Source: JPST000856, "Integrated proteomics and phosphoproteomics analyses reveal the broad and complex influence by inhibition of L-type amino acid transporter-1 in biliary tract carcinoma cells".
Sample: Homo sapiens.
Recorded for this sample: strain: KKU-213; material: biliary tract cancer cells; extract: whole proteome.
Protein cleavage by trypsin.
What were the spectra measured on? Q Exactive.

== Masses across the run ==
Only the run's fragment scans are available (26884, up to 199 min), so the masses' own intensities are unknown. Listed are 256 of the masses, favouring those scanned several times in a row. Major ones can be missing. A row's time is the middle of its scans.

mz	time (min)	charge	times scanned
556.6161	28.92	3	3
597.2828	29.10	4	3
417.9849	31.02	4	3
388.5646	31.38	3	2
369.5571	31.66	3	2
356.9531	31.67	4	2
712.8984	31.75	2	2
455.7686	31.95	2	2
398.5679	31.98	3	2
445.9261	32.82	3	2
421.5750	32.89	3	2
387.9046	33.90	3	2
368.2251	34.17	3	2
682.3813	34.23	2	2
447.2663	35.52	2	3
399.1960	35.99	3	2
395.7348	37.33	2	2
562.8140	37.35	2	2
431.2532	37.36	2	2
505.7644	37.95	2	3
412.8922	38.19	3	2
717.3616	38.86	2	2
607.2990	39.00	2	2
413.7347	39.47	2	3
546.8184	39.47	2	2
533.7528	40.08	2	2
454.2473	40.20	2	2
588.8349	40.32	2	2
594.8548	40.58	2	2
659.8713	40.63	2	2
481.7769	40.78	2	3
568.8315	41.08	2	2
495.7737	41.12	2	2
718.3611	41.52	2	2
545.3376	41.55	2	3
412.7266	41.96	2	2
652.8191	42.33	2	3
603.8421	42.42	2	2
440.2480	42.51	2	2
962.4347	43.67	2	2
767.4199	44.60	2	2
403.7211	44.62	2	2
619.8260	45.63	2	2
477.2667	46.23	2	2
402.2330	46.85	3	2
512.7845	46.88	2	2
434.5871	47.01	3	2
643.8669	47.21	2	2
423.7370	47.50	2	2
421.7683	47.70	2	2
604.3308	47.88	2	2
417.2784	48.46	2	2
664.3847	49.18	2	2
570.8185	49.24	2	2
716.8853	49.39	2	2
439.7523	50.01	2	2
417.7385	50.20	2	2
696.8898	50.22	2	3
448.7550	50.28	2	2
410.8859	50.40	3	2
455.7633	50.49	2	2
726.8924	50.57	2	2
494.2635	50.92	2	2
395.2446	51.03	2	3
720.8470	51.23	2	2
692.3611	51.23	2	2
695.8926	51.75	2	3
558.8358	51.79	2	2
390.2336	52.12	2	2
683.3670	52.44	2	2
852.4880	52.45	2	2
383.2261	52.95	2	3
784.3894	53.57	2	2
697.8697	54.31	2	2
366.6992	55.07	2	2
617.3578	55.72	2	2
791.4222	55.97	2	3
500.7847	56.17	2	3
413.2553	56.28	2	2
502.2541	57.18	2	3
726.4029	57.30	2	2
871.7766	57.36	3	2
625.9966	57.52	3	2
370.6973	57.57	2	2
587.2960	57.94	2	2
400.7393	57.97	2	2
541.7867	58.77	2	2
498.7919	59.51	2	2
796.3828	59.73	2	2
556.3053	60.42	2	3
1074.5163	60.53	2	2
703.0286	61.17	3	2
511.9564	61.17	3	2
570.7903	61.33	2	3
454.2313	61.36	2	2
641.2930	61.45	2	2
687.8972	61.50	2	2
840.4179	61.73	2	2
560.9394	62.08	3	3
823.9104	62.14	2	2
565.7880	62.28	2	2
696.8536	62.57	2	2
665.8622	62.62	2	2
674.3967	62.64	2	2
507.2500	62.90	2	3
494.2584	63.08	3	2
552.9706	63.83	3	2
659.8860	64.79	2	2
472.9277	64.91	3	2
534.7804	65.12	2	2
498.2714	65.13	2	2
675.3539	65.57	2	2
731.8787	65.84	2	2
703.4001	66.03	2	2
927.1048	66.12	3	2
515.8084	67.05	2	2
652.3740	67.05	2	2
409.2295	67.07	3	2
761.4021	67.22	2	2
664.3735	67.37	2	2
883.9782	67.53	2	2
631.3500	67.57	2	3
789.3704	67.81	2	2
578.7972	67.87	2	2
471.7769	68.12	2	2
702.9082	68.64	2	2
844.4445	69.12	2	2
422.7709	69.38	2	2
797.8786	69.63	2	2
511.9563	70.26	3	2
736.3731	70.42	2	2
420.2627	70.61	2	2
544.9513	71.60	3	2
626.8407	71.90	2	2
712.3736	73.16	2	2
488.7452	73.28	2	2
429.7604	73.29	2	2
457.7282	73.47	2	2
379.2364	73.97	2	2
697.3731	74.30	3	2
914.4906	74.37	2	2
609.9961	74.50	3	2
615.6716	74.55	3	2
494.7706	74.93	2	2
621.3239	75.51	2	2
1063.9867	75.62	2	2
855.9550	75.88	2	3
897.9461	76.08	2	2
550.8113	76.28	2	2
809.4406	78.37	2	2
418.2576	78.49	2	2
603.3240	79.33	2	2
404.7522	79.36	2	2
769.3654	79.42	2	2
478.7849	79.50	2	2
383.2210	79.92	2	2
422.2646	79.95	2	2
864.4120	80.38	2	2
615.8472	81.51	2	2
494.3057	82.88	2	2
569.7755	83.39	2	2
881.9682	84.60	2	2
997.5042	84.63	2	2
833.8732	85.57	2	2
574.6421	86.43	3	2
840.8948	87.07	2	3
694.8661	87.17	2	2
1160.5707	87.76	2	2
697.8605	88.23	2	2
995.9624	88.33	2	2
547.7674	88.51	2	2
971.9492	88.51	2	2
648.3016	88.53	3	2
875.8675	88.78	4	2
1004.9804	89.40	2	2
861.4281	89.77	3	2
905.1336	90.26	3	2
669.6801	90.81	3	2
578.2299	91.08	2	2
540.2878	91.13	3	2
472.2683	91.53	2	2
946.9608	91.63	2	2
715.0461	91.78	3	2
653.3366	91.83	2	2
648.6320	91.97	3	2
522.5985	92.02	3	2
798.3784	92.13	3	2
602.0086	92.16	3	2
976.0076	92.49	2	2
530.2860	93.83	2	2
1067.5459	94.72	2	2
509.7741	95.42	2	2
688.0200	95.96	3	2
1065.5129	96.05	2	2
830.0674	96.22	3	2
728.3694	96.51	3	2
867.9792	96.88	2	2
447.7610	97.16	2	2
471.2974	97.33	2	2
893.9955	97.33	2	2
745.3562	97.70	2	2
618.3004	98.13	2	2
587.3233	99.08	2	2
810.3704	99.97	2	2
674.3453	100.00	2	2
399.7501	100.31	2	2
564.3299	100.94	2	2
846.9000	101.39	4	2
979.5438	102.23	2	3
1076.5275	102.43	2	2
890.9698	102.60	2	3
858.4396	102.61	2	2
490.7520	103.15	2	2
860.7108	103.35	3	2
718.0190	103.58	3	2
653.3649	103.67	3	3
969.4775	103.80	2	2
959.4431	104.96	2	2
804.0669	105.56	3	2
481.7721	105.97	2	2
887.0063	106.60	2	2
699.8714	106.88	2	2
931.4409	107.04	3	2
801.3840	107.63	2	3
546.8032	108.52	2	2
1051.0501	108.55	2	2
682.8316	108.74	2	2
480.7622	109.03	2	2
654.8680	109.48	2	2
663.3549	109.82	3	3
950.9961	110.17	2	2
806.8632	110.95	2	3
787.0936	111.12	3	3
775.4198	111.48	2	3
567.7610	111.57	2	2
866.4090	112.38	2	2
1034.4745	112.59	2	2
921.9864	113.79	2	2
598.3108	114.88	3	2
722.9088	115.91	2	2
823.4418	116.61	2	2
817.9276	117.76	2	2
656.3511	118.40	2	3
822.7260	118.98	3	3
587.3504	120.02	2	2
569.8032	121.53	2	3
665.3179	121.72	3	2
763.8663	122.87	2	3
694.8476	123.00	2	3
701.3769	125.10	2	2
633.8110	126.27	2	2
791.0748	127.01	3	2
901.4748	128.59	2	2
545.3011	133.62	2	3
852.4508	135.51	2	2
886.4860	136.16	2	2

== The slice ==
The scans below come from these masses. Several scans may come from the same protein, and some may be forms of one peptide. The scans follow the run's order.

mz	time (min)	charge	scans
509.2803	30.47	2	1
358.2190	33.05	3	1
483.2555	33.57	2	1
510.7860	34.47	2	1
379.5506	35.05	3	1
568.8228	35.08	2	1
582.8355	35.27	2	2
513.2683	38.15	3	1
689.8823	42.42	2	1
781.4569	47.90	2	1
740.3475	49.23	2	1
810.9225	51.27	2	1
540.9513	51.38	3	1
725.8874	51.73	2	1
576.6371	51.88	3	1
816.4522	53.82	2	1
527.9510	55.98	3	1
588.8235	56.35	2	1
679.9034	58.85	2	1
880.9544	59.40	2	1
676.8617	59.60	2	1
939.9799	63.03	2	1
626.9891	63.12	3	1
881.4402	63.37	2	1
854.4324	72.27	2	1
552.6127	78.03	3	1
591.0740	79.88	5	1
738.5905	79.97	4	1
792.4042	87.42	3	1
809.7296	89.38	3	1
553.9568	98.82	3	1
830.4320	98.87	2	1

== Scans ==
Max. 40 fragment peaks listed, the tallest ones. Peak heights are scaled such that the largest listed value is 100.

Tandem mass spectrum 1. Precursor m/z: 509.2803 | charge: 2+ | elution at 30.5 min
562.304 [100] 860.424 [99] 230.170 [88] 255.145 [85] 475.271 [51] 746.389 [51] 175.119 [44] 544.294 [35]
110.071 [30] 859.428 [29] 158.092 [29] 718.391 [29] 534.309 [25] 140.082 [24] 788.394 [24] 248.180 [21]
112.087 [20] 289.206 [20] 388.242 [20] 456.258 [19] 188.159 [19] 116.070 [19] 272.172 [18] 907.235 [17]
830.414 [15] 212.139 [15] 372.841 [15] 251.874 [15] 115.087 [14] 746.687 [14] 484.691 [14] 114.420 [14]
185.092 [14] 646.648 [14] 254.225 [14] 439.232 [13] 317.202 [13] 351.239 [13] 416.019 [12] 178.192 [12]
Candidates, best first:
* [+229.1629]-SASSPSPR: 0.99
Source protein: Isoform 3 of E3 ubiquitin-protein ligase TRIP12 (TRIP12, Q14669-3) (or a close relative)
Fragment matches: imm R-NH3 at 112.087, y1-NH3 at 158.092, y1 at 175.119, int(SP) at 185.092, cleaved tag at 230.170, y2-NH3 at 255.145, y2 at 272.172, a1 at 289.206, b1 at 317.202, b2 at 388.242, y4-NH3 at 439.232, y4 at 456.258, b3 at 475.271, a4 at 534.309, b4-H2O at 544.294, b4 at 562.304, a6 at 718.391, b6 at 746.389

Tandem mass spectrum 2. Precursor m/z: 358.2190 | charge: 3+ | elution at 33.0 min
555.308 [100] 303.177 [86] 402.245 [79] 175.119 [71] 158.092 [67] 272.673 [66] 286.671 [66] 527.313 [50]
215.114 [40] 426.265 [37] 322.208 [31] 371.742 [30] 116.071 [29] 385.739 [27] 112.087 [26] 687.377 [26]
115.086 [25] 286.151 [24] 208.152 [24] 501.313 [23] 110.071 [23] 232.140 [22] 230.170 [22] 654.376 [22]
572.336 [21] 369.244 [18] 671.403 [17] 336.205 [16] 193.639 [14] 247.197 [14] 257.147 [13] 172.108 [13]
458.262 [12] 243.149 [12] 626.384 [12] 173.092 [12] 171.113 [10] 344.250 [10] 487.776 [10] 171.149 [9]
Candidates, best first:
* [+229.1629]-RGEVVAGR: 0.99
Source protein: 2-oxoglutarate and iron-dependent oxygenase domain-containing protein 3 (OGFOD3, Q6PK18)
Fragment matches: imm R-NH3 at 112.087, y1-NH3 at 158.092, int(VA) at 171.113, y1 at 175.119, b1^2 at 193.639, y2-NH3 at 215.114, cleaved tag at 230.170, y2 at 232.140, y3-NH3 at 286.151, b3^2 at 286.671, y3 at 303.177, b4^2 at 336.205, b5^2 at 385.739, y4 at 402.245, b2-NH3 at 426.265, y5 at 501.313, b3-NH3 at 555.308, b3 at 572.336, b4-NH3 at 654.376, b4 at 671.403, y7 at 687.377

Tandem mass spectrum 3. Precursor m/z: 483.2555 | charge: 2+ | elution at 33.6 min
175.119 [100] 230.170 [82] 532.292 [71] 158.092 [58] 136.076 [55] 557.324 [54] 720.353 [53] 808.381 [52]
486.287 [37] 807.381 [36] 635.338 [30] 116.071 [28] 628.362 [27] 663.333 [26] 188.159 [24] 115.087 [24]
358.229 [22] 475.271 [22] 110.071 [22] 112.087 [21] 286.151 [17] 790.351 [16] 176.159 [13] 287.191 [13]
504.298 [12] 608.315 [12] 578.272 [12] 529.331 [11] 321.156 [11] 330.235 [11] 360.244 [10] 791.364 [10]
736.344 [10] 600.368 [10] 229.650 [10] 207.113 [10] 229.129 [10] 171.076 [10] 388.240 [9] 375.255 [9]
Candidates, best first:
* [+229.1629]-GTSGMGAR: 0.99
Source protein: NHS-like protein 3 (NHSL3, Q9P206)
Fragment matches: imm R-NH3 at 112.087, y1-NH3 at 158.092, y1 at 175.119, y2-NH3 at 229.129, cleaved tag at 230.170, y3-NH3 at 286.151, b1 at 287.191, a2 at 360.244, b2 at 388.240, b3 at 475.271, a4 at 504.298, b4 at 532.292, y6 at 578.272, a5 at 635.338, b5 at 663.333, b6 at 720.353

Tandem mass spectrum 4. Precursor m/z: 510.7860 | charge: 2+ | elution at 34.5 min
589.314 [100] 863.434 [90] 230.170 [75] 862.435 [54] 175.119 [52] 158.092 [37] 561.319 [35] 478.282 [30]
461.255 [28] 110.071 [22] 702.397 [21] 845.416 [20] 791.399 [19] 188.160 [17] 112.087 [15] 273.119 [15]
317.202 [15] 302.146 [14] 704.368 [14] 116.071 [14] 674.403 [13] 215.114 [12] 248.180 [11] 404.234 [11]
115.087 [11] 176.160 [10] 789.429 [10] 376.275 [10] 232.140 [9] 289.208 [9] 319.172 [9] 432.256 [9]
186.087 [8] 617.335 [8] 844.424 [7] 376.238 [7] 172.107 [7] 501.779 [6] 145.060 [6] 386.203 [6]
Candidates, best first:
* [+229.1629]-SSGQLSGR: 0.99
Source protein: NHS-like protein 3 (NHSL3, Q9P206)
Fragment matches: imm R-NH3 at 112.087, int(SG) at 145.060, y1-NH3 at 158.092, y1 at 175.119, int(GQ) at 186.087, y2-NH3 at 215.114, cleaved tag at 230.170, y2 at 232.140, int(SGQ) at 273.119, a1 at 289.208, y3-NH3 at 302.146, b1 at 317.202, y3 at 319.172, a2 at 376.238, int(SGQL) at 386.203, b2 at 404.234, y4 at 432.256, b3 at 461.255, precursor-H2O^2 at 501.779, a4 at 561.319, b4 at 589.314, y6 at 617.335, a5 at 674.403, b5 at 702.397, y7 at 704.368, b6 at 789.429

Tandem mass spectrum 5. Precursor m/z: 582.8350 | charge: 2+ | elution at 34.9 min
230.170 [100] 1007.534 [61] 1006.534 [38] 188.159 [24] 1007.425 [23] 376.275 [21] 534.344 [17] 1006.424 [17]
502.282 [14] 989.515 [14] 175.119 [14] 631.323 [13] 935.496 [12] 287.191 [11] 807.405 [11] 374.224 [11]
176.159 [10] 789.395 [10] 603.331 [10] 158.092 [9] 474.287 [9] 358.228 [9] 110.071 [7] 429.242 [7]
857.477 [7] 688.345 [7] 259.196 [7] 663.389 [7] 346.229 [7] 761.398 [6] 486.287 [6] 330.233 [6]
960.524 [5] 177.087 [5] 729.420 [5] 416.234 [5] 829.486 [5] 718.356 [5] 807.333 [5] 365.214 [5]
Candidates, best first:
* [+229.1629]-GSQEGTK[+229.1629]: 0.99
Source protein: Isoform 3 of E3 ubiquitin-protein ligase TRIP12 (TRIP12, Q14669-3) (or a close relative)
Fragment matches: cleaved tag at 230.170, a1 at 259.196, b1 at 287.191, a2 at 346.229, b2 at 374.224, y1 at 376.275, a3 at 474.287, b3 at 502.282, y3 at 534.344, a4 at 603.331, b4 at 631.323, y4 at 663.389, b5 at 688.345, a6 at 761.398, b6 at 789.395

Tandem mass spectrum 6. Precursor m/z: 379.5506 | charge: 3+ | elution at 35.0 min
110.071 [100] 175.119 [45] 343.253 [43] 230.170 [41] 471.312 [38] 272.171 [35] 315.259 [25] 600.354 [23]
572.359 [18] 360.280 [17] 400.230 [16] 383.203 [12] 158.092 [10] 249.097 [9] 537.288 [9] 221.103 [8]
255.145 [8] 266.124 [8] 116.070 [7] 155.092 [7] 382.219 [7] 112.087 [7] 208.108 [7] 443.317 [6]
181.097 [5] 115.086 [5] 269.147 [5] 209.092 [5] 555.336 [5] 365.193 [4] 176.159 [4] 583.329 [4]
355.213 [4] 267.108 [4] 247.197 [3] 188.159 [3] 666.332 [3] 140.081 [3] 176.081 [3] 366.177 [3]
Candidates, best first:
* [+229.1629]-IQEHQPR: 0.99
Source protein: Serine incorporator 3 (SERINC3, Q13530)
Fragment matches: imm H at 110.071, imm R-NH3 at 112.087, y1-NH3 at 158.092, y1 at 175.119, cleaved tag at 230.170, int(EH-H2O) at 249.097, y2-NH3 at 255.145, int(HQ) at 266.124, int(EH) at 267.108, y4^2 at 269.147, y2 at 272.171, a1 at 315.259, b1 at 343.253, y3-H2O at 382.219, y3-NH3 at 383.203, y3 at 400.230, a2 at 443.317, b2 at 471.312, y4 at 537.288, a3 at 572.359, b3-NH3 at 583.329, b3 at 600.354, y5 at 666.332

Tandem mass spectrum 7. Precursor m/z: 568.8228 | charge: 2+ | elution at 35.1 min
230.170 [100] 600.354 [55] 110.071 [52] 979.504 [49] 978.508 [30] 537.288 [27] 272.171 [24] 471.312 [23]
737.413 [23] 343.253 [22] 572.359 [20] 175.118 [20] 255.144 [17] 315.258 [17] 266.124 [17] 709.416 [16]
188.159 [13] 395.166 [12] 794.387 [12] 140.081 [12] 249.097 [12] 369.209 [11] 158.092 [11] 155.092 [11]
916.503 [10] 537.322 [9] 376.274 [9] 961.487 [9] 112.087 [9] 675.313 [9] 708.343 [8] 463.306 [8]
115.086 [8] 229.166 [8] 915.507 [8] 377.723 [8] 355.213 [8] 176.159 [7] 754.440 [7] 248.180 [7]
The same neutral mass as scan 6, in a different charge state and at about the same time. Shared peaks include that scan's b1, b2, b3, y1, y2 and y4.
Candidates, best first:
* [+229.1629]-IQEHQPR: 0.99
Source protein: Serine incorporator 3 (SERINC3, Q13530)
Fragment matches: imm H at 110.071, imm R-NH3 at 112.087, y1-NH3 at 158.092, y1 at 175.118, cleaved tag at 230.170, y2-NH3 at 255.144, int(HQ) at 266.124, y2 at 272.171, a1 at 315.258, b1 at 343.253, b4^2 at 369.209, int(QEH) at 395.166, b2 at 471.312, y4 at 537.288, a3 at 572.359, b3 at 600.354, a4 at 709.416, b4 at 737.413, y6 at 794.387

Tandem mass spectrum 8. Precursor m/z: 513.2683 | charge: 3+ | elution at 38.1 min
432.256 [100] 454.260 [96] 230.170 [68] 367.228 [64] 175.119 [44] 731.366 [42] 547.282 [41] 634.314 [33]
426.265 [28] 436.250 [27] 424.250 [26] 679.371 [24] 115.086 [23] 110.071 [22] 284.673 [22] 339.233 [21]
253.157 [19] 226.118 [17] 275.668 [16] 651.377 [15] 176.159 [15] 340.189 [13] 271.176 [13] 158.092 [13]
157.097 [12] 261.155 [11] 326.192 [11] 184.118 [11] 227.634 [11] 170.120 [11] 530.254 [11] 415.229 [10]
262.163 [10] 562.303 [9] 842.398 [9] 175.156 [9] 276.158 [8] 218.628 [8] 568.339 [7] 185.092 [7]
Candidates, best first:
* [+229.1629]-HSPQQPSN[+0.9840]GSLR: 0.99
Source protein: Tight junction protein 1 (TJP1, Q07157)
Fragment matches: imm H at 110.071, int(SP-CO) at 157.097, y1-NH3 at 158.092, y1 at 175.119, b1^2 at 184.118, int(SP) at 185.092, b2-H2O^2 at 218.628, int(PQ) at 226.118, b2^2 at 227.634, cleaved tag at 230.170, y2-NH3 at 271.176, b3^2 at 276.158, a1 at 339.233, b4^2 at 340.189, b1 at 367.228, y4-NH3 at 415.229, a2 at 426.265, y4 at 432.256, b2-H2O at 436.250, b2 at 454.260, y5-NH3 at 530.254, y5 at 547.282, y6 at 634.314, a4 at 651.377, b4 at 679.371, y7 at 731.366, y8-NH3 at 842.398

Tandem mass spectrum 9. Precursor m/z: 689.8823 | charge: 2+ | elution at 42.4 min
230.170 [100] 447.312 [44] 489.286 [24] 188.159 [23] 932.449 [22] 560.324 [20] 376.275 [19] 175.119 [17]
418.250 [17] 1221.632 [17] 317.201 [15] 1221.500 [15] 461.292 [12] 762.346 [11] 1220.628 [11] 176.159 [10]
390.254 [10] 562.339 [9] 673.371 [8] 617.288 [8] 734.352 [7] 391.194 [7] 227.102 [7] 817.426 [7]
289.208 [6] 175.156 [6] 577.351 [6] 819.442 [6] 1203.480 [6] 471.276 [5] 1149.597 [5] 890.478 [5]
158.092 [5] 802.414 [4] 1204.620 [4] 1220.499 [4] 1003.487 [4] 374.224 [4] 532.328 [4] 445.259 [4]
Candidates, best first:
* [+229.1629]-STAAQEDAK[+229.1629]: 0.99
Source protein: Zinc finger protein 185 (ZNF185, O15231)
Fragment matches: cleaved tag at 230.170, a1 at 289.208, b1 at 317.201, y1 at 376.275, a2 at 390.254, b2 at 418.250, y2 at 447.312, a3 at 461.292, b3-H2O at 471.276, b3 at 489.286, a4 at 532.328, b4 at 560.324, y3 at 562.339, y4-H2O at 673.371, y5-NH3 at 802.414, b6 at 817.426, y5 at 819.442, y6 at 890.478, b7 at 932.449, b8 at 1003.487

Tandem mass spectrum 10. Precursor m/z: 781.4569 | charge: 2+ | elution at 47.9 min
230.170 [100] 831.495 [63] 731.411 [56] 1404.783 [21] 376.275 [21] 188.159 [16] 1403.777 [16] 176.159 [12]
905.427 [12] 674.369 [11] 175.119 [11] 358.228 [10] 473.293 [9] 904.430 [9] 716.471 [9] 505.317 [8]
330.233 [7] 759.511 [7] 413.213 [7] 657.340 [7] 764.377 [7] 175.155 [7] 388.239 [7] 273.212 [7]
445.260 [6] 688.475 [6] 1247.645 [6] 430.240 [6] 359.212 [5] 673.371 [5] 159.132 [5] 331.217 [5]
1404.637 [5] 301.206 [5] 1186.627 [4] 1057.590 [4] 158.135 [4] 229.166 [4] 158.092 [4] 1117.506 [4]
Candidates, best first:
* [+229.1629]-EK[+229.1629]DPEEK[+229.1629]: 0.90
Source protein: Histone deacetylase 1 (HDAC1, Q13547)
Fragment matches: cleaved tag at 230.170, a1 at 331.217, b1 at 359.212, y1 at 376.275, y2 at 505.317, a2 at 688.475, b2 at 716.471, y4 at 731.411, b3 at 831.495, b5 at 1057.590, b6 at 1186.627

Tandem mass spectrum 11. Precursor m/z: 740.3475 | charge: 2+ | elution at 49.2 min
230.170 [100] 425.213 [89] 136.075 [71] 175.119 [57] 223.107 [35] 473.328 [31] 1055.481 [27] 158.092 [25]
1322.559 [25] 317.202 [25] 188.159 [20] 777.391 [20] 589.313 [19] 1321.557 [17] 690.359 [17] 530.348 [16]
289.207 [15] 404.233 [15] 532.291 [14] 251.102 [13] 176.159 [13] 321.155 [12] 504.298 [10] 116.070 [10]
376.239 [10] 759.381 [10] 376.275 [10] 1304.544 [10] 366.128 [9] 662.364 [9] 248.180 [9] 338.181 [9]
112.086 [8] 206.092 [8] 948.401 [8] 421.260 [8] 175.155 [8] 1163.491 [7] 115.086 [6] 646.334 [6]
Candidates, best first:
* [+229.1629]-SSQGTSYDSYR: 0.99
Source protein: Gem-associated protein 4 (GEMIN4, P57678)
Fragment matches: imm R-NH3 at 112.086, imm Y at 136.075, y1-NH3 at 158.092, y1 at 175.119, int(SY-CO) at 223.107, cleaved tag at 230.170, int(SY) at 251.102, a1 at 289.207, b1 at 317.202, y2-NH3 at 321.155, y2 at 338.181, int(SYD) at 366.128, a2 at 376.239, b2 at 404.233, y3 at 425.213, a3 at 504.298, b3 at 532.291, b4 at 589.313, a5 at 662.364, b5 at 690.359, b6-H2O at 759.381, b6 at 777.391, y8 at 948.401, b8 at 1055.481, y10 at 1163.491

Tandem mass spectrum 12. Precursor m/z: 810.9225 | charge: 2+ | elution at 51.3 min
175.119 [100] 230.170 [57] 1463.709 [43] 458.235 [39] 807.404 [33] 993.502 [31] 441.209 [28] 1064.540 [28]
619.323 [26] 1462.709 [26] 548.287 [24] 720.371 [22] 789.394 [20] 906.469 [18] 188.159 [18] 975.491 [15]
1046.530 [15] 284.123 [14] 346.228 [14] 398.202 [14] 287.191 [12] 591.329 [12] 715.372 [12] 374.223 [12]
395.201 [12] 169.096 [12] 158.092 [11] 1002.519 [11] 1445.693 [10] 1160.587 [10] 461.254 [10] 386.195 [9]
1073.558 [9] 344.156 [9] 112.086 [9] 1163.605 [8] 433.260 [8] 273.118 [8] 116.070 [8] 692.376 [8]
Candidates, best first:
* [+229.1629]-GSSSATSVSAVPADR: 0.99
Source protein: Zinc finger protein 185 (ZNF185, O15231)
Fragment matches: imm R-NH3 at 112.086, y1-NH3 at 158.092, int(PA) at 169.096, y1 at 175.119, cleaved tag at 230.170, y2-NH3 at 273.118, int(PAD) at 284.123, b1 at 287.191, y3-NH3 at 344.156, a2 at 346.228, b2 at 374.223, a3 at 433.260, y4-NH3 at 441.209, y4 at 458.235, b3 at 461.254, b4 at 548.287, a5 at 591.329, b5 at 619.323, a6 at 692.376, y7 at 715.372, b6 at 720.371, b7-H2O at 789.394, b7 at 807.404, b8 at 906.469, b9-H2O at 975.491, b9 at 993.502, y10 at 1002.519, b10-H2O at 1046.530, b10 at 1064.540, y11 at 1073.558, y12 at 1160.587, b11 at 1163.605

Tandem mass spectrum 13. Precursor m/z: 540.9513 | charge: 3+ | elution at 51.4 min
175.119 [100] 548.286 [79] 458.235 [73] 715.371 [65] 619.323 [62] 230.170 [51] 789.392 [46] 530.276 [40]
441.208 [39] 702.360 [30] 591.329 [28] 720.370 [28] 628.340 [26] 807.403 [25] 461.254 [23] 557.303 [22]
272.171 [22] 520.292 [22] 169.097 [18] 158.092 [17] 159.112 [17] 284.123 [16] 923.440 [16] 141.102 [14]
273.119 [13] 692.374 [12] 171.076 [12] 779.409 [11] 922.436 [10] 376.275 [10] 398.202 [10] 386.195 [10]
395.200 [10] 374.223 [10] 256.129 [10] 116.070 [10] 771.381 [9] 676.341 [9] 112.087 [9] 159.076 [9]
Same neutral mass as scan 12, in a different charge state and at about the same time. The peaks in common include that scan's b3, b4, b5, b6, b7, y1, y4 and y7.
Candidates, best first:
* [+229.1629]-GSSSATSVSAVPADR: 0.99
Source protein: Zinc finger protein 185 (ZNF185, O15231)
Fragment matches: imm R-NH3 at 112.087, int(PA-CO) at 141.102, y1-NH3 at 158.092, int(SA) at 159.076, int(PA) at 169.097, y1 at 175.119, cleaved tag at 230.170, y2-NH3 at 273.119, int(PAD) at 284.123, b2 at 374.223, y4-NH3 at 441.208, y4 at 458.235, b3 at 461.254, a4 at 520.292, b4-H2O at 530.276, b4 at 548.286, y5 at 557.303, a5 at 591.329, b5 at 619.323, y6 at 628.340, a6 at 692.374, b6-H2O at 702.360, y7 at 715.371, b6 at 720.370, a7 at 779.409, b7-H2O at 789.392, b7 at 807.403

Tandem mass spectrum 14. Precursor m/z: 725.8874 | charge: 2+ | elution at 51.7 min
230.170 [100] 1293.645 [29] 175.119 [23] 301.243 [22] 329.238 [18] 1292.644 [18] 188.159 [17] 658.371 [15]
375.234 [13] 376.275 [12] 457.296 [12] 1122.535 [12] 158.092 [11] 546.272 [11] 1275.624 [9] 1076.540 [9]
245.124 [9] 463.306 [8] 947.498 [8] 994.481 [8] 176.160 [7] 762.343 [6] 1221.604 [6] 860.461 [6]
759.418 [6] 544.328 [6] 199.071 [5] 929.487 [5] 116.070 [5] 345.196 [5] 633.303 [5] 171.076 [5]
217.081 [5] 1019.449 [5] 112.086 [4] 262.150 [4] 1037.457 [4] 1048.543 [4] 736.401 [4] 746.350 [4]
Candidates, best first:
* [+229.1629]-VQSNTTSELSR: 0.99
Source protein: Isoform 3 of E3 ubiquitin-protein ligase TRIP12 (TRIP12, Q14669-3)
Fragment matches: imm R-NH3 at 112.086, y1-NH3 at 158.092, y1 at 175.119, cleaved tag at 230.170, y2-NH3 at 245.124, y2 at 262.150, a1 at 301.243, b1 at 329.238, y3 at 375.234, b2 at 457.296, b3 at 544.328, b4 at 658.371, b5 at 759.418, b6 at 860.461, b7-H2O at 929.487, b7 at 947.498, y9 at 994.481, a8 at 1048.543, b8 at 1076.540, y10 at 1122.535

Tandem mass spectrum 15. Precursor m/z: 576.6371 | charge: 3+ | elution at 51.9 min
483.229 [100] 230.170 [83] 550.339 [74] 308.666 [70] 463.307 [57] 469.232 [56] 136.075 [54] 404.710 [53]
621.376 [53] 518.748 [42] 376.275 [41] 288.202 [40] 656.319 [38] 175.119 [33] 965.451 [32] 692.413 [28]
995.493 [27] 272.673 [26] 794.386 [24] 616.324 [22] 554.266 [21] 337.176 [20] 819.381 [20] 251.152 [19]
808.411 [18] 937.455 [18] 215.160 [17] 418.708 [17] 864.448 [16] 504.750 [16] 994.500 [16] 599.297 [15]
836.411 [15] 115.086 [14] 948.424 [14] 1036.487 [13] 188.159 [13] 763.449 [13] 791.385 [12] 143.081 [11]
Candidates, best first:
* [+229.1629]-RDDGYEAAASSK[+229.1629]: 0.99
Source protein: U4/U6.U5 tri-snRNP-associated protein 1 (SART1, O43290)
Fragment matches: int(AA-CO) at 115.086, imm Y at 136.075, int(AA) at 143.081, cleaved tag at 230.170, b2^2 at 251.152, b3^2 at 308.666, b4^2 at 337.176, y1 at 376.275, b5^2 at 418.708, y2 at 463.307, b6^2 at 483.229, b7^2 at 518.748, y3 at 550.339, b8^2 at 554.266, b3-NH3 at 599.297, b3 at 616.324, y4 at 621.376, b4-NH3 at 656.319, y5 at 692.413, y6 at 763.449, a5 at 808.411, b5-NH3 at 819.381, b5 at 836.411, precursor^2 at 864.448, a6 at 937.455, b6-NH3 at 948.424, b6 at 965.451, b7 at 1036.487

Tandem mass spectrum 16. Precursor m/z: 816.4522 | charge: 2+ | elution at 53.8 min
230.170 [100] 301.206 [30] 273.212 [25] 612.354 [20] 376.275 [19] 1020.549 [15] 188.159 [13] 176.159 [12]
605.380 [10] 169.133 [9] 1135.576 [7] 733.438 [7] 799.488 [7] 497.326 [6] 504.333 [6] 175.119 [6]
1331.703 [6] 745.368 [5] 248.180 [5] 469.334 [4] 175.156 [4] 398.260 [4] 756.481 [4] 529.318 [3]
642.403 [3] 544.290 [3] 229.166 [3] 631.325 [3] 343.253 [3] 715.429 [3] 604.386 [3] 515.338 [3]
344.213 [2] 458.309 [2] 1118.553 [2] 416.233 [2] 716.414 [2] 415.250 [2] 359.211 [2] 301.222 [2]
Candidates, best first:
* [+229.1629]-APVN[+0.9840]GTEQTQK[+229.1629]: 0.99
Source protein: Tight junction protein 1 (TJP1, Q07157)
Fragment matches: cleaved tag at 230.170, a1 at 273.212, b1 at 301.206, y1 at 376.275, b2 at 398.260, a3 at 469.334, b3 at 497.326, y2 at 504.333, y3 at 605.380, b4 at 612.354, y4-H2O at 715.429, y4-NH3 at 716.414, y4 at 733.438, y7 at 1020.549, y8-NH3 at 1118.553, y8 at 1135.576, y10 at 1331.703

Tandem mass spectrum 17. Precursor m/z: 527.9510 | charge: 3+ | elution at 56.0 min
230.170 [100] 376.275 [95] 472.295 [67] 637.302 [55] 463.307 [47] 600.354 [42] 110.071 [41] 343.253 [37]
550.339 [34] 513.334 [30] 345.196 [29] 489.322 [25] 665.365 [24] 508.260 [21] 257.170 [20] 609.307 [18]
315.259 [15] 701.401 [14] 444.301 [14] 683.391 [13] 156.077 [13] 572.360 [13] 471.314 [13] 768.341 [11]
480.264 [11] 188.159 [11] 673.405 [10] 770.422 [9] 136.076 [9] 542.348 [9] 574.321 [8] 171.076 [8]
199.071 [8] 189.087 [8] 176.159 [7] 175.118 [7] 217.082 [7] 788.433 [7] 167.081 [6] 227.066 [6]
Candidates, best first:
* [+229.1629]-LEQTSEDSSK[+229.1629]: 0.99
Source protein: 5'-nucleotidase (NT5E, P21589)
Fragment matches: int(TS-H2O) at 171.076, int(TS) at 189.087, int(SE-H2O) at 199.071, int(SE) at 217.082, cleaved tag at 230.170, a1 at 315.259, b1 at 343.253, y1 at 376.275, a2 at 444.301, y2 at 463.307, b2 at 472.295, y3 at 550.339, a3 at 572.360, b3 at 600.354, y4 at 665.365, a4 at 673.405, b4-H2O at 683.391, b4 at 701.401, b5-H2O at 770.422, b5 at 788.433

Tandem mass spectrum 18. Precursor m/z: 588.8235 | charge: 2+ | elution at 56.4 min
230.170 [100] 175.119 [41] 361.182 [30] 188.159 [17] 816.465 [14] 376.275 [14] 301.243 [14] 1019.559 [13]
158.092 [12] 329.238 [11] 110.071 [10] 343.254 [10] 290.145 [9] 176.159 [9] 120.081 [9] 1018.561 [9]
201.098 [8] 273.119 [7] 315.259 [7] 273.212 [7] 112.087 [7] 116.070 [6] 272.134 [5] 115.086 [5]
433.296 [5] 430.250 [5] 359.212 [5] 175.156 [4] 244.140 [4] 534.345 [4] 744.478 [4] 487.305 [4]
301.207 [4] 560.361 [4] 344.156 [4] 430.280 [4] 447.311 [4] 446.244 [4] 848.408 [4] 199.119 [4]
Candidates, best first:
* [+229.1629]-VTGTLDAN[+0.9840]R: 0.99
Source protein: Fascin (FSCN1, Q16658)
Fragment matches: imm R-NH3 at 112.087, y1-NH3 at 158.092, y1 at 175.119, cleaved tag at 230.170, y2-H2O at 272.134, y2-NH3 at 273.119, y2 at 290.145, a1 at 301.243, b1 at 329.238, y3-NH3 at 344.156, y3 at 361.182, b3 at 487.305, b6 at 816.465, y8 at 848.408

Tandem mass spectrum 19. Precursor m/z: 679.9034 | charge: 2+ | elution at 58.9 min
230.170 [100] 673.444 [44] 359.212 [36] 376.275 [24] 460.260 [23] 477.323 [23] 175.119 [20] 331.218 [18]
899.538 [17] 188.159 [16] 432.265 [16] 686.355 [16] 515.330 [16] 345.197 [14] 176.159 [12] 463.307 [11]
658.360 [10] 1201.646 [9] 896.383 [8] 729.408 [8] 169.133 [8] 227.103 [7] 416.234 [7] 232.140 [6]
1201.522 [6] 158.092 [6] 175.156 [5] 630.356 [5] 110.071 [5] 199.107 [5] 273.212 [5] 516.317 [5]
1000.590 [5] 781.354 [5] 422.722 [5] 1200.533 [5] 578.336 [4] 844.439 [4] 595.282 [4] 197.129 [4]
Candidates, best first:
* [+229.1629]-ETPEPVTK[+229.1629]: 0.99
Source protein: Uncharacterized protein C3orf38 (C3orf38, Q5JPI3)
Fragment matches: int(PV-CO) at 169.133, int(PV) at 197.129, int(TP) at 199.107, int(PE) at 227.103, cleaved tag at 230.170, a1 at 331.218, b1 at 359.212, y1 at 376.275, a2 at 432.265, b2 at 460.260, y2 at 477.323, a4 at 658.360, y4 at 673.444, b4 at 686.355, y6 at 899.538, y7 at 1000.590

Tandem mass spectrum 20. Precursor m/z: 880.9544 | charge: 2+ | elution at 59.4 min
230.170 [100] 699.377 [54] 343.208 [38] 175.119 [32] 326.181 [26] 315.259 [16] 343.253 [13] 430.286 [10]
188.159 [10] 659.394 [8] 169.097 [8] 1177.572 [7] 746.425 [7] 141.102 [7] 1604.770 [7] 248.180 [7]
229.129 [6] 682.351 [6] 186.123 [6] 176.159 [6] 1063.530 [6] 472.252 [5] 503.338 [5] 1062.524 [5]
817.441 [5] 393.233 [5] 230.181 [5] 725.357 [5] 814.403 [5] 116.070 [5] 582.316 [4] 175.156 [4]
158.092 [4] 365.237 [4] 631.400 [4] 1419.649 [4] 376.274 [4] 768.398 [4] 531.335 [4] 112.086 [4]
Candidates, best first:
* [+229.1629]-LSTQSNSN[+0.9840]NIEPAR: 0.99
Source protein: Isoform 3 of E3 ubiquitin-protein ligase TRIP12 (TRIP12, Q14669-3) (or a close relative)
Fragment matches: imm R-NH3 at 112.086, int(PA-CO) at 141.102, y1-NH3 at 158.092, int(PA) at 169.097, y1 at 175.119, y2-NH3 at 229.129, cleaved tag at 230.170, a1 at 315.259, y3-NH3 at 326.181, y3 at 343.208, b1 at 343.253, b2 at 430.286, y4 at 472.252, a3 at 503.338, b3 at 531.335, a4 at 631.400, b4 at 659.394, y6-NH3 at 682.351, y6 at 699.377, b5 at 746.425, y7 at 814.403, b8 at 1062.524, b8 iso1 at 1063.530

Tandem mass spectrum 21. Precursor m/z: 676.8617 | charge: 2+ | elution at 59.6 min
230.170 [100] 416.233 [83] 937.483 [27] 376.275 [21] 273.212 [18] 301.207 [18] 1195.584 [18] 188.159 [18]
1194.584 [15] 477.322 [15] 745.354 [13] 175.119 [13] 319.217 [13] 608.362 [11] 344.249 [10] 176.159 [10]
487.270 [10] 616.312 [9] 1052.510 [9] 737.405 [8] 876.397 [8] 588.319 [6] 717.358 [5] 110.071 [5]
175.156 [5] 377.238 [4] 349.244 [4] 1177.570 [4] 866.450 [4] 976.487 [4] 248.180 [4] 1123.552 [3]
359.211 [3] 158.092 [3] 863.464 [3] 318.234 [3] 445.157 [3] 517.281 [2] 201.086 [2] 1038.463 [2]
Candidates, best first:
* [+229.1629]-AN[+0.9840]AEEMTK[+229.1629]: 0.99
Source protein: Histone deacetylase 1 (HDAC1, Q13547)
Fragment matches: int(AE) at 201.086, cleaved tag at 230.170, a1 at 273.212, b1 at 301.207, y1 at 376.275, b2 at 416.233, int(N[+0.9840]AEE) at 445.157, y2 at 477.322, b3 at 487.270, a4 at 588.319, y3 at 608.362, b4 at 616.312, a5 at 717.358, y4 at 737.405, b5 at 745.354, y5 at 866.450, b6 at 876.397, y6 at 937.483, y7 at 1052.510

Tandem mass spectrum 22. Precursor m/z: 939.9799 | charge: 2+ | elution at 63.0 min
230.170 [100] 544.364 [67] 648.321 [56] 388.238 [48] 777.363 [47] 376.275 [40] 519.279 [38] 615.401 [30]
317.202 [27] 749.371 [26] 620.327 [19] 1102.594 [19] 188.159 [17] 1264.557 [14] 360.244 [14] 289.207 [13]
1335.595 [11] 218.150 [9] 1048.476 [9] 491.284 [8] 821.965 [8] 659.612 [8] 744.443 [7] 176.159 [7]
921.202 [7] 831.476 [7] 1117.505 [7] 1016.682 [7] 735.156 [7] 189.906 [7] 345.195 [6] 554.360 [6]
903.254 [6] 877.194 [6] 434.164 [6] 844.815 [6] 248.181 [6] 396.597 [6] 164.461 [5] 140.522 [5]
Candidates, best first:
* [+229.1629]-SAMEEPSSSEAPAK[+229.1629]: 0.99
Source protein: Pleckstrin homology domain-containing family G member 3 (PLEKHG3, A1L390)
Fragment matches: cleaved tag at 230.170, a1 at 289.207, b1 at 317.202, a2 at 360.244, y1 at 376.275, b2 at 388.238, a3 at 491.284, b3 at 519.279, y3 at 544.364, y4 at 615.401, a4 at 620.327, b4 at 648.321, y5 at 744.443, a5 at 749.371, b5 at 777.363, y6 at 831.476, b8 at 1048.476, y9 at 1102.594, b9-H2O at 1117.505, b10 at 1264.557, b11 at 1335.595

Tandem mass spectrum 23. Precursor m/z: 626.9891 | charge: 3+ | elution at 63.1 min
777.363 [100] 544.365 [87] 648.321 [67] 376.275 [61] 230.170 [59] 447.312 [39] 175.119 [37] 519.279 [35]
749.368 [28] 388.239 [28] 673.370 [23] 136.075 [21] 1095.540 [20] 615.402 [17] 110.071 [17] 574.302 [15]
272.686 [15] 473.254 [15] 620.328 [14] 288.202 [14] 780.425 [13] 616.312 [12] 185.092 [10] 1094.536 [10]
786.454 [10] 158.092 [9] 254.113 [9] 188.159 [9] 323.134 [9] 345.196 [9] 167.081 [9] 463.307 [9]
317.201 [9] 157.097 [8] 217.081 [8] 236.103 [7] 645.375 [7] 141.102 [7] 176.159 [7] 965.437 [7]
The same neutral mass as scan 22, in a different charge state and at about the same time. The peaks in common include that scan's b1, b2, b3, b4, b5, y1, y3 and y4.
Candidates, best first:
* [+229.1629]-SAMEEPSSSEAPAK[+229.1629]: 0.99
Source protein: Pleckstrin homology domain-containing family G member 3 (PLEKHG3, A1L390)
Fragment matches: int(PS-CO) at 157.097, int(PS-H2O) at 167.081, int(PS) at 185.092, int(SE) at 217.081, cleaved tag at 230.170, y3^2 at 272.686, b1 at 317.201, y1 at 376.275, b2 at 388.239, y2 at 447.312, b3 at 519.279, y3 at 544.365, y4 at 615.402, a4 at 620.328, b4 at 648.321, a5 at 749.368, b5 at 777.363

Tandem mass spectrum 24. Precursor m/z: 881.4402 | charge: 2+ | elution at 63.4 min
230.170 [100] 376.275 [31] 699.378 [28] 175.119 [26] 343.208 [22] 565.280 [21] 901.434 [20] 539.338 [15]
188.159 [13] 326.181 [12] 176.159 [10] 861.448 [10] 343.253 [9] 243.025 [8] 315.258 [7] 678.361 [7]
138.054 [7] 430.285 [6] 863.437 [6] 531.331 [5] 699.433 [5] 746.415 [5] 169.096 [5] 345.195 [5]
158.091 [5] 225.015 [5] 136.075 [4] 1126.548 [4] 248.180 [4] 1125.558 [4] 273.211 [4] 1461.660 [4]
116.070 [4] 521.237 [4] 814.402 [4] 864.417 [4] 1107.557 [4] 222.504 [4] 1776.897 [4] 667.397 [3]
Against scan 20, the neutral mass is about 0.97 Da heavier. Shared peaks include scan 20's b1, b2, b3, b5, y1, y3, y6 and y7.
Candidates, best first:
* [+229.1629]-LSTQSN[+0.9840]SN[+0.9840]NIEPAR: 0.98
Source protein: Isoform 3 of E3 ubiquitin-protein ligase TRIP12 (TRIP12, Q14669-3) (or a close relative)
Fragment matches: y1-NH3 at 158.091, y1 at 175.119, cleaved tag at 230.170, a1 at 315.258, y3-NH3 at 326.181, y3 at 343.208, b1 at 343.253, b2 at 430.285, b3 at 531.331, y6 at 699.378, b5 at 746.415, y7 at 814.402, b6 at 861.448, y8 at 901.434

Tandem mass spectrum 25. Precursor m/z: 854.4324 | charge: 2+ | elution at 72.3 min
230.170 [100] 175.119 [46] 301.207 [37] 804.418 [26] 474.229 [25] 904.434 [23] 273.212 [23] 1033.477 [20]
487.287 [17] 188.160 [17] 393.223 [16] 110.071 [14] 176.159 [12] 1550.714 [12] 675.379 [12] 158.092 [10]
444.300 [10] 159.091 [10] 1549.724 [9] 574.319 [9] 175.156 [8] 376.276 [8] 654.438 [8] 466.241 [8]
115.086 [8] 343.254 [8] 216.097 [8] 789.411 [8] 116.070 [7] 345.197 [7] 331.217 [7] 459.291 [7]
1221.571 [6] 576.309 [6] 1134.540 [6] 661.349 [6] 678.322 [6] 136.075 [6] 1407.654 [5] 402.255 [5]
Candidates, best first:
* [+229.1629]-AWSSQDEVSTNVR: 0.99
Source protein: Pleckstrin homology domain-containing family G member 3 (PLEKHG3, A1L390)
Fragment matches: y1-NH3 at 158.092, imm W at 159.091, y1 at 175.119, int(SQ) at 216.097, cleaved tag at 230.170, a1 at 273.212, b1 at 301.207, a2 at 459.291, b2 at 487.287, b3 at 574.319, y5 at 576.309, b4 at 661.349, y6 at 675.379, b5 at 789.411, y7 at 804.418, b6 at 904.434, b7 at 1033.477, y10 at 1134.540, y11 at 1221.571, y12 at 1407.654

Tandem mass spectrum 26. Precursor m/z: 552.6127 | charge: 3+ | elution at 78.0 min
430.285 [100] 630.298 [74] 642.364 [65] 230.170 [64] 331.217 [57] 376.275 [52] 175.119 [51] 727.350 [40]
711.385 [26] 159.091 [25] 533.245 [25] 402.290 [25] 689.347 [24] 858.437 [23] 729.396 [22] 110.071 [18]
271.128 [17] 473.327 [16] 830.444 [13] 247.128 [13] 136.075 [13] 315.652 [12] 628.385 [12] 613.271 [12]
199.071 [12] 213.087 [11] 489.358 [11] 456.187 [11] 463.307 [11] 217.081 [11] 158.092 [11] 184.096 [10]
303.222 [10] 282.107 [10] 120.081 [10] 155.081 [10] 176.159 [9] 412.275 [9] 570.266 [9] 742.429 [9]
Candidates, best first:
* [+229.1629]-TVPDSEAPPGWDR: 0.99
Source protein: Protein transport protein Sec16A (SEC16A, O15027)
Fragment matches: int(PG) at 155.081, y1-NH3 at 158.092, imm W at 159.091, y1 at 175.119, int(SE-H2O) at 199.071, int(PD) at 213.087, int(SE) at 217.081, cleaved tag at 230.170, a1 at 303.222, y5^2 at 315.652, b1 at 331.217, a2 at 402.290, b2-H2O at 412.275, b2 at 430.285, int(PGWD) at 456.187, y4 at 533.245, y5-NH3 at 613.271, y5 at 630.298, b4 at 642.364, b5-H2O at 711.385, y6 at 727.350, b5 at 729.396, a6 at 830.444, b6 at 858.437

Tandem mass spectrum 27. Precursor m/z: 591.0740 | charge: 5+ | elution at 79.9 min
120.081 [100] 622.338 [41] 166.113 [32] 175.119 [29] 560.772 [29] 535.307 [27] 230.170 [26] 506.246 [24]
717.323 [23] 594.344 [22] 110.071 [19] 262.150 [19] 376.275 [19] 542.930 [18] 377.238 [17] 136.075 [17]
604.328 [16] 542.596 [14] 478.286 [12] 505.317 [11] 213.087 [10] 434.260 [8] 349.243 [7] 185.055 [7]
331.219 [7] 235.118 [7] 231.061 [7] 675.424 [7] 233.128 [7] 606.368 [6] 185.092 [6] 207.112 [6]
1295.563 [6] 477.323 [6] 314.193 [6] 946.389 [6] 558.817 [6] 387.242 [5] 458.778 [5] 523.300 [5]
Candidates, best first:
* [+229.1629]-FTGSFDDDPDPHRDPYGEEVDRR: 0.90
Source protein: Protein transport protein Sec16A (SEC16A, O15027)
Fragment matches: imm H at 110.071, imm F at 120.081, imm Y at 136.075, y2^2 at 166.113, y1 at 175.119, int(DP-CO) at 185.092, int(DP) at 213.087, cleaved tag at 230.170, int(DD) at 231.061, int(PH) at 235.118, y2-NH3 at 314.193, y2 at 331.219, a1 at 349.243, b1 at 377.238, b2 at 478.286, int(DPHR) at 506.246, b3 at 535.307, y13^3 at 542.596, y13^3 iso1 at 542.930, y9^2 at 560.772, a4 at 594.344, b4-H2O at 604.328, b4 at 622.338

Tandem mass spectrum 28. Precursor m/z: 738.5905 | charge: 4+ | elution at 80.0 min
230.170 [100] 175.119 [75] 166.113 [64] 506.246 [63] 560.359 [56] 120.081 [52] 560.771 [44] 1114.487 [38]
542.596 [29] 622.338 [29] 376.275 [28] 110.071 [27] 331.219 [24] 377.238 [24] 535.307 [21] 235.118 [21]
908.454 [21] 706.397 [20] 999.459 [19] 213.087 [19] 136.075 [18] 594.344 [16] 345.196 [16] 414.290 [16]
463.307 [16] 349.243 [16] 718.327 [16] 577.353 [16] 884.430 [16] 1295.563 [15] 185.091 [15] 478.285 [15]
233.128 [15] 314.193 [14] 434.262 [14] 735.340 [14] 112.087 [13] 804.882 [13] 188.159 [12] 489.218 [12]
Same neutral mass as scan 27, at another charge and at about the same time. Recurring here: scan 27's b2, b3, b4, y1, y2, y2^2, y9^2 and y13^3.
Candidates, best first:
* [+229.1629]-FTGSFDDDPDPHRDPYGEEVDRR: 0.99
Source protein: Protein transport protein Sec16A (SEC16A, O15027)
Fragment matches: imm H at 110.071, imm R-NH3 at 112.087, imm F at 120.081, imm Y at 136.075, y2^2 at 166.113, y1 at 175.119, int(DP-CO) at 185.091, int(DP) at 213.087, cleaved tag at 230.170, int(PH) at 235.118, y2-NH3 at 314.193, y2 at 331.219, a1 at 349.243, b1 at 377.238, b2 at 478.285, int(DPHR) at 506.246, b3 at 535.307, y13^3 at 542.596, y9^2 at 560.771, a4 at 594.344, b4 at 622.338, int(PDPHRD) at 718.327, y13-NH3^2 at 804.882, b6 at 884.430, b7 at 999.459, b8 at 1114.487

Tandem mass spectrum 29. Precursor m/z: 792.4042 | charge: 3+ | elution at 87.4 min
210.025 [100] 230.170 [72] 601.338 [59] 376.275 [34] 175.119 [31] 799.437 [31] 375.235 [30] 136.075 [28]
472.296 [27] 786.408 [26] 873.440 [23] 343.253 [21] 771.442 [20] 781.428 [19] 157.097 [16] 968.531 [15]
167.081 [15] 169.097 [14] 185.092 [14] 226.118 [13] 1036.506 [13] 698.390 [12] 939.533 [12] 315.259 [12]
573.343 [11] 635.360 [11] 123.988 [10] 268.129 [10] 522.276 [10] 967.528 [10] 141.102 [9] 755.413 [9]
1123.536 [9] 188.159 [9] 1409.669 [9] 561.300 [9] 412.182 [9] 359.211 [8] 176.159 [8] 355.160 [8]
Candidates, best first:
* [+229.1629]-LEEPTPAPSTSYSPQADSLR: 0.99
Source protein: Tight junction protein 1 (TJP1, Q07157)
Fragment matches: imm Y at 136.075, int(PA-CO) at 141.102, int(PS-CO) at 157.097, int(PS-H2O) at 167.081, int(PA) at 169.097, y1 at 175.119, int(PS) at 185.092, int(PQ) at 226.118, cleaved tag at 230.170, a1 at 315.259, b1 at 343.253, y3 at 375.235, int(PQAD) at 412.182, b2 at 472.296, y5 at 561.300, a3 at 573.343, b3 at 601.338, b4 at 698.390, a5 at 771.442, b5-H2O at 781.428, y7 at 786.408, b5 at 799.437, y8 at 873.440, a7 at 939.533, b7 at 967.528, y9 at 1036.506, y10 at 1123.536

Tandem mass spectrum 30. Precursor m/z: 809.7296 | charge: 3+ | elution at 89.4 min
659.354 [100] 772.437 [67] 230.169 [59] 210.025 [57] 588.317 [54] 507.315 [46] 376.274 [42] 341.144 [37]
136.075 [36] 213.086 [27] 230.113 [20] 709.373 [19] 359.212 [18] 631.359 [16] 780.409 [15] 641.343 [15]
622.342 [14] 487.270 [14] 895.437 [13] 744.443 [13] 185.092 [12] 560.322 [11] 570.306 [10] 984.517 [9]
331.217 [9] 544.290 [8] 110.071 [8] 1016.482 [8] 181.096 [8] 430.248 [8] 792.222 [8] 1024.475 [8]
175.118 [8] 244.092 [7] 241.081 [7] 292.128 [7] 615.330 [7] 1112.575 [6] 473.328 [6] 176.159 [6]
Candidates, best first:
* [+229.1629]-EAGTALPDQYQEDASDMK[+229.1629]: 0.99
Source protein: Suppressor of IKBKE 1 (SIKE1, Q9BRV8)
Fragment matches: imm Y at 136.075, int(PD-CO) at 185.092, int(PD) at 213.086, int(AGT) at 230.113, cleaved tag at 230.169, int(DQ) at 244.092, int(QY) at 292.128, a1 at 331.217, int(PDQ) at 341.144, b1 at 359.212, y1 at 376.274, b2 at 430.248, b3 at 487.270, y2 at 507.315, a4 at 560.322, b4-H2O at 570.306, b4 at 588.317, y3 at 622.342, a5 at 631.359, b5-H2O at 641.343, b5 at 659.354, y4 at 709.373, a6 at 744.443, b6 at 772.437, y5 at 780.409, y6 at 895.437, b8 at 984.517, y7 at 1024.475, b9 at 1112.575

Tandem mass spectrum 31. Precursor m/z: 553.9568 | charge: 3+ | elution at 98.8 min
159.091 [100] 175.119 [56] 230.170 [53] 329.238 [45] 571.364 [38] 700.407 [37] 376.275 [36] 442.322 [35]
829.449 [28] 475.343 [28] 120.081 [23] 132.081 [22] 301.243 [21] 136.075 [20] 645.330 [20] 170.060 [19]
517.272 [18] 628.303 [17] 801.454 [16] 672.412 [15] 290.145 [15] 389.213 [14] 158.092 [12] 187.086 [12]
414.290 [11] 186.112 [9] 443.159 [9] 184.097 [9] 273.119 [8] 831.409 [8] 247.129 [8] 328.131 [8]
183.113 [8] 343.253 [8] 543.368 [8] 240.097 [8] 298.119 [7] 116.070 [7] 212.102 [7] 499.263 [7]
Candidates, best first:
* [+229.1629]-VIEEEWQQVDR: 0.99
Source protein: Lamina-associated polypeptide 2, isoform alpha (TMPO, P42166)
Fragment matches: y1-NH3 at 158.092, imm W at 159.091, y1 at 175.119, cleaved tag at 230.170, y2-NH3 at 273.119, y2 at 290.145, a1 at 301.243, b1 at 329.238, y3 at 389.213, b2 at 442.322, y4-H2O at 499.263, y4 at 517.272, a3 at 543.368, b3 at 571.364, y5-NH3 at 628.303, y5 at 645.330, a4 at 672.412, b4 at 700.407, a5 at 801.454, b5 at 829.449, y6 at 831.409

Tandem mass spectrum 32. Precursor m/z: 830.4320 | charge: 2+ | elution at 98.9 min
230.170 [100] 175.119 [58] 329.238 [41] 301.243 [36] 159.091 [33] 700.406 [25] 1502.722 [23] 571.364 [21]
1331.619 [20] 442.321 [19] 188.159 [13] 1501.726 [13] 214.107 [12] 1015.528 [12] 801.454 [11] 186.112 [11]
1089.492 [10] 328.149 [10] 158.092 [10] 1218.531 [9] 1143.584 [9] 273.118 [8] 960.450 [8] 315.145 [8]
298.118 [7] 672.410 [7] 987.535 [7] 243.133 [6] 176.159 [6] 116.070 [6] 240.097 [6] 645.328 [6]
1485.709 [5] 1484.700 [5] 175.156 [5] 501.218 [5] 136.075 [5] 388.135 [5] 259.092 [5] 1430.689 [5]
Same neutral mass as scan 31, in a different charge state and at about the same time. The peaks in common include scan 31's b1, b2, b3, b4, y1 and y5.
Candidates, best first:
* [+229.1629]-VIEEEWQQVDR: 0.99
Source protein: Lamina-associated polypeptide 2, isoform alpha (TMPO, P42166)
Fragment matches: y1-NH3 at 158.092, imm W at 159.091, y1 at 175.119, cleaved tag at 230.170, int(IE) at 243.133, int(EE) at 259.092, y2-NH3 at 273.118, a1 at 301.243, int(WQ) at 315.145, b1 at 329.238, int(EEE) at 388.135, b2 at 442.321, int(IEEE) at 501.218, b3 at 571.364, y5 at 645.328, a4 at 672.410, b4 at 700.406, y7 at 960.450, a6 at 987.535, b6 at 1015.528, y8 at 1089.492, b7 at 1143.584, y9 at 1218.531, y10 at 1331.619

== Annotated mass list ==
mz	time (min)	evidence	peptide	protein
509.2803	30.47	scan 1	[+229.1629]-SASSPSPR	TRIP12 (or a close relative)
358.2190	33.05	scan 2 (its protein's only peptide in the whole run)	[+229.1629]-RGEVVAGR	OGFOD3 (rests on one peptide)
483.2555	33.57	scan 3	[+229.1629]-GTSGMGAR	NHSL3
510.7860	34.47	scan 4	[+229.1629]-SSGQLSGR	NHSL3
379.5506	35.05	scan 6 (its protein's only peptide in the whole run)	[+229.1629]-IQEHQPR	SERINC3 (rests on one peptide)
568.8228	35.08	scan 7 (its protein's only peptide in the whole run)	[+229.1629]-IQEHQPR	SERINC3 (rests on one peptide)
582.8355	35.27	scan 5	[+229.1629]-GSQEGTK[+229.1629]	TRIP12 (or a close relative)
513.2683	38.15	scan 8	[+229.1629]-HSPQQPSN[+0.9840]GSLR	TJP1
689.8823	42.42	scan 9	[+229.1629]-STAAQEDAK[+229.1629]	ZNF185
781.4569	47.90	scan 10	[+229.1629]-EK[+229.1629]DPEEK[+229.1629]	HDAC1
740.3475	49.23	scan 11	[+229.1629]-SSQGTSYDSYR	GEMIN4
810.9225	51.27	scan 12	[+229.1629]-GSSSATSVSAVPADR	ZNF185
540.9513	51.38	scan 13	[+229.1629]-GSSSATSVSAVPADR	ZNF185
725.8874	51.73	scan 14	[+229.1629]-VQSNTTSELSR	TRIP12
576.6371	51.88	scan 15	[+229.1629]-RDDGYEAAASSK[+229.1629]	SART1
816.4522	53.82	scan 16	[+229.1629]-APVN[+0.9840]GTEQTQK[+229.1629]	TJP1
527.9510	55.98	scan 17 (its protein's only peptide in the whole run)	[+229.1629]-LEQTSEDSSK[+229.1629]	NT5E (rests on one peptide)
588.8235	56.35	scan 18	[+229.1629]-VTGTLDAN[+0.9840]R	FSCN1
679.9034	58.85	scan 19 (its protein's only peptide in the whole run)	[+229.1629]-ETPEPVTK[+229.1629]	C3orf38 (rests on one peptide)
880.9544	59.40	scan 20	[+229.1629]-LSTQSNSN[+0.9840]NIEPAR	TRIP12 (or a close relative)
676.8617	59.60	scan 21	[+229.1629]-AN[+0.9840]AEEMTK[+229.1629]	HDAC1
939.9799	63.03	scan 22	[+229.1629]-SAMEEPSSSEAPAK[+229.1629]	PLEKHG3
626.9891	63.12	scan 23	[+229.1629]-SAMEEPSSSEAPAK[+229.1629]	PLEKHG3
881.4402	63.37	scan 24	[+229.1629]-LSTQSN[+0.9840]SN[+0.9840]NIEPAR	TRIP12 (or a close relative)
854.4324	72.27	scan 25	[+229.1629]-AWSSQDEVSTNVR	PLEKHG3
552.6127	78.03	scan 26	[+229.1629]-TVPDSEAPPGWDR	SEC16A
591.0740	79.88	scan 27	[+229.1629]-FTGSFDDDPDPHRDPYGEEVDRR	SEC16A
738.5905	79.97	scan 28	[+229.1629]-FTGSFDDDPDPHRDPYGEEVDRR	SEC16A
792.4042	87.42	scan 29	[+229.1629]-LEEPTPAPSTSYSPQADSLR	TJP1
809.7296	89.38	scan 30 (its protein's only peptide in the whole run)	[+229.1629]-EAGTALPDQYQEDASDMK[+229.1629]	SIKE1 (rests on one peptide)
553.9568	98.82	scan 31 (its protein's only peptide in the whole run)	[+229.1629]-VIEEEWQQVDR	TMPO (rests on one peptide)
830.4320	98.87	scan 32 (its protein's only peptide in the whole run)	[+229.1629]-VIEEEWQQVDR	TMPO (rests on one peptide)

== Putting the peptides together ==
- Scans 1, 5, 14, 20 and 24: 4 peptides of Isoform 3 of E3 ubiquitin-protein ligase TRIP12 (TRIP12, Q14669-3). These scans cover residues 59-69, 278-285, 1101-1114 and 1710-1716 of its 2040 residues. 3 of the peptides could also come from a close relative.
- Scans 3 and 4: 2 peptides of NHS-like protein 3 (NHSL3, Q9P206). These scans cover residues 206-213 and 421-428 of its 1035 residues.
- Scans 8, 16 and 29: 3 peptides of Tight junction protein 1 (TJP1, Q07157). These scans cover residues 328-339, 956-975 and 1508-1518 of its 1748 residues.
- Scans 9, 12 and 13: 2 peptides of Zinc finger protein 185 (ZNF185, O15231). These scans cover residues 372-386 and 390-398 of its 689 residues.
- Scans 10 and 21: 2 peptides of Histone deacetylase 1 (HDAC1, Q13547). These scans cover residues 59-66 and 450-456 of its 482 residues.
- Scans 22, 23 and 25: 2 peptides of Pleckstrin homology domain-containing family G member 3 (PLEKHG3, A1L390). These scans cover residues 34-47 and 430-442 of its 1219 residues.
- Scans 26, 27 and 28: 2 peptides of Protein transport protein Sec16A (SEC16A, O15027). These scans cover residues 1324-1346 and 2058-2070 of its 2357 residues.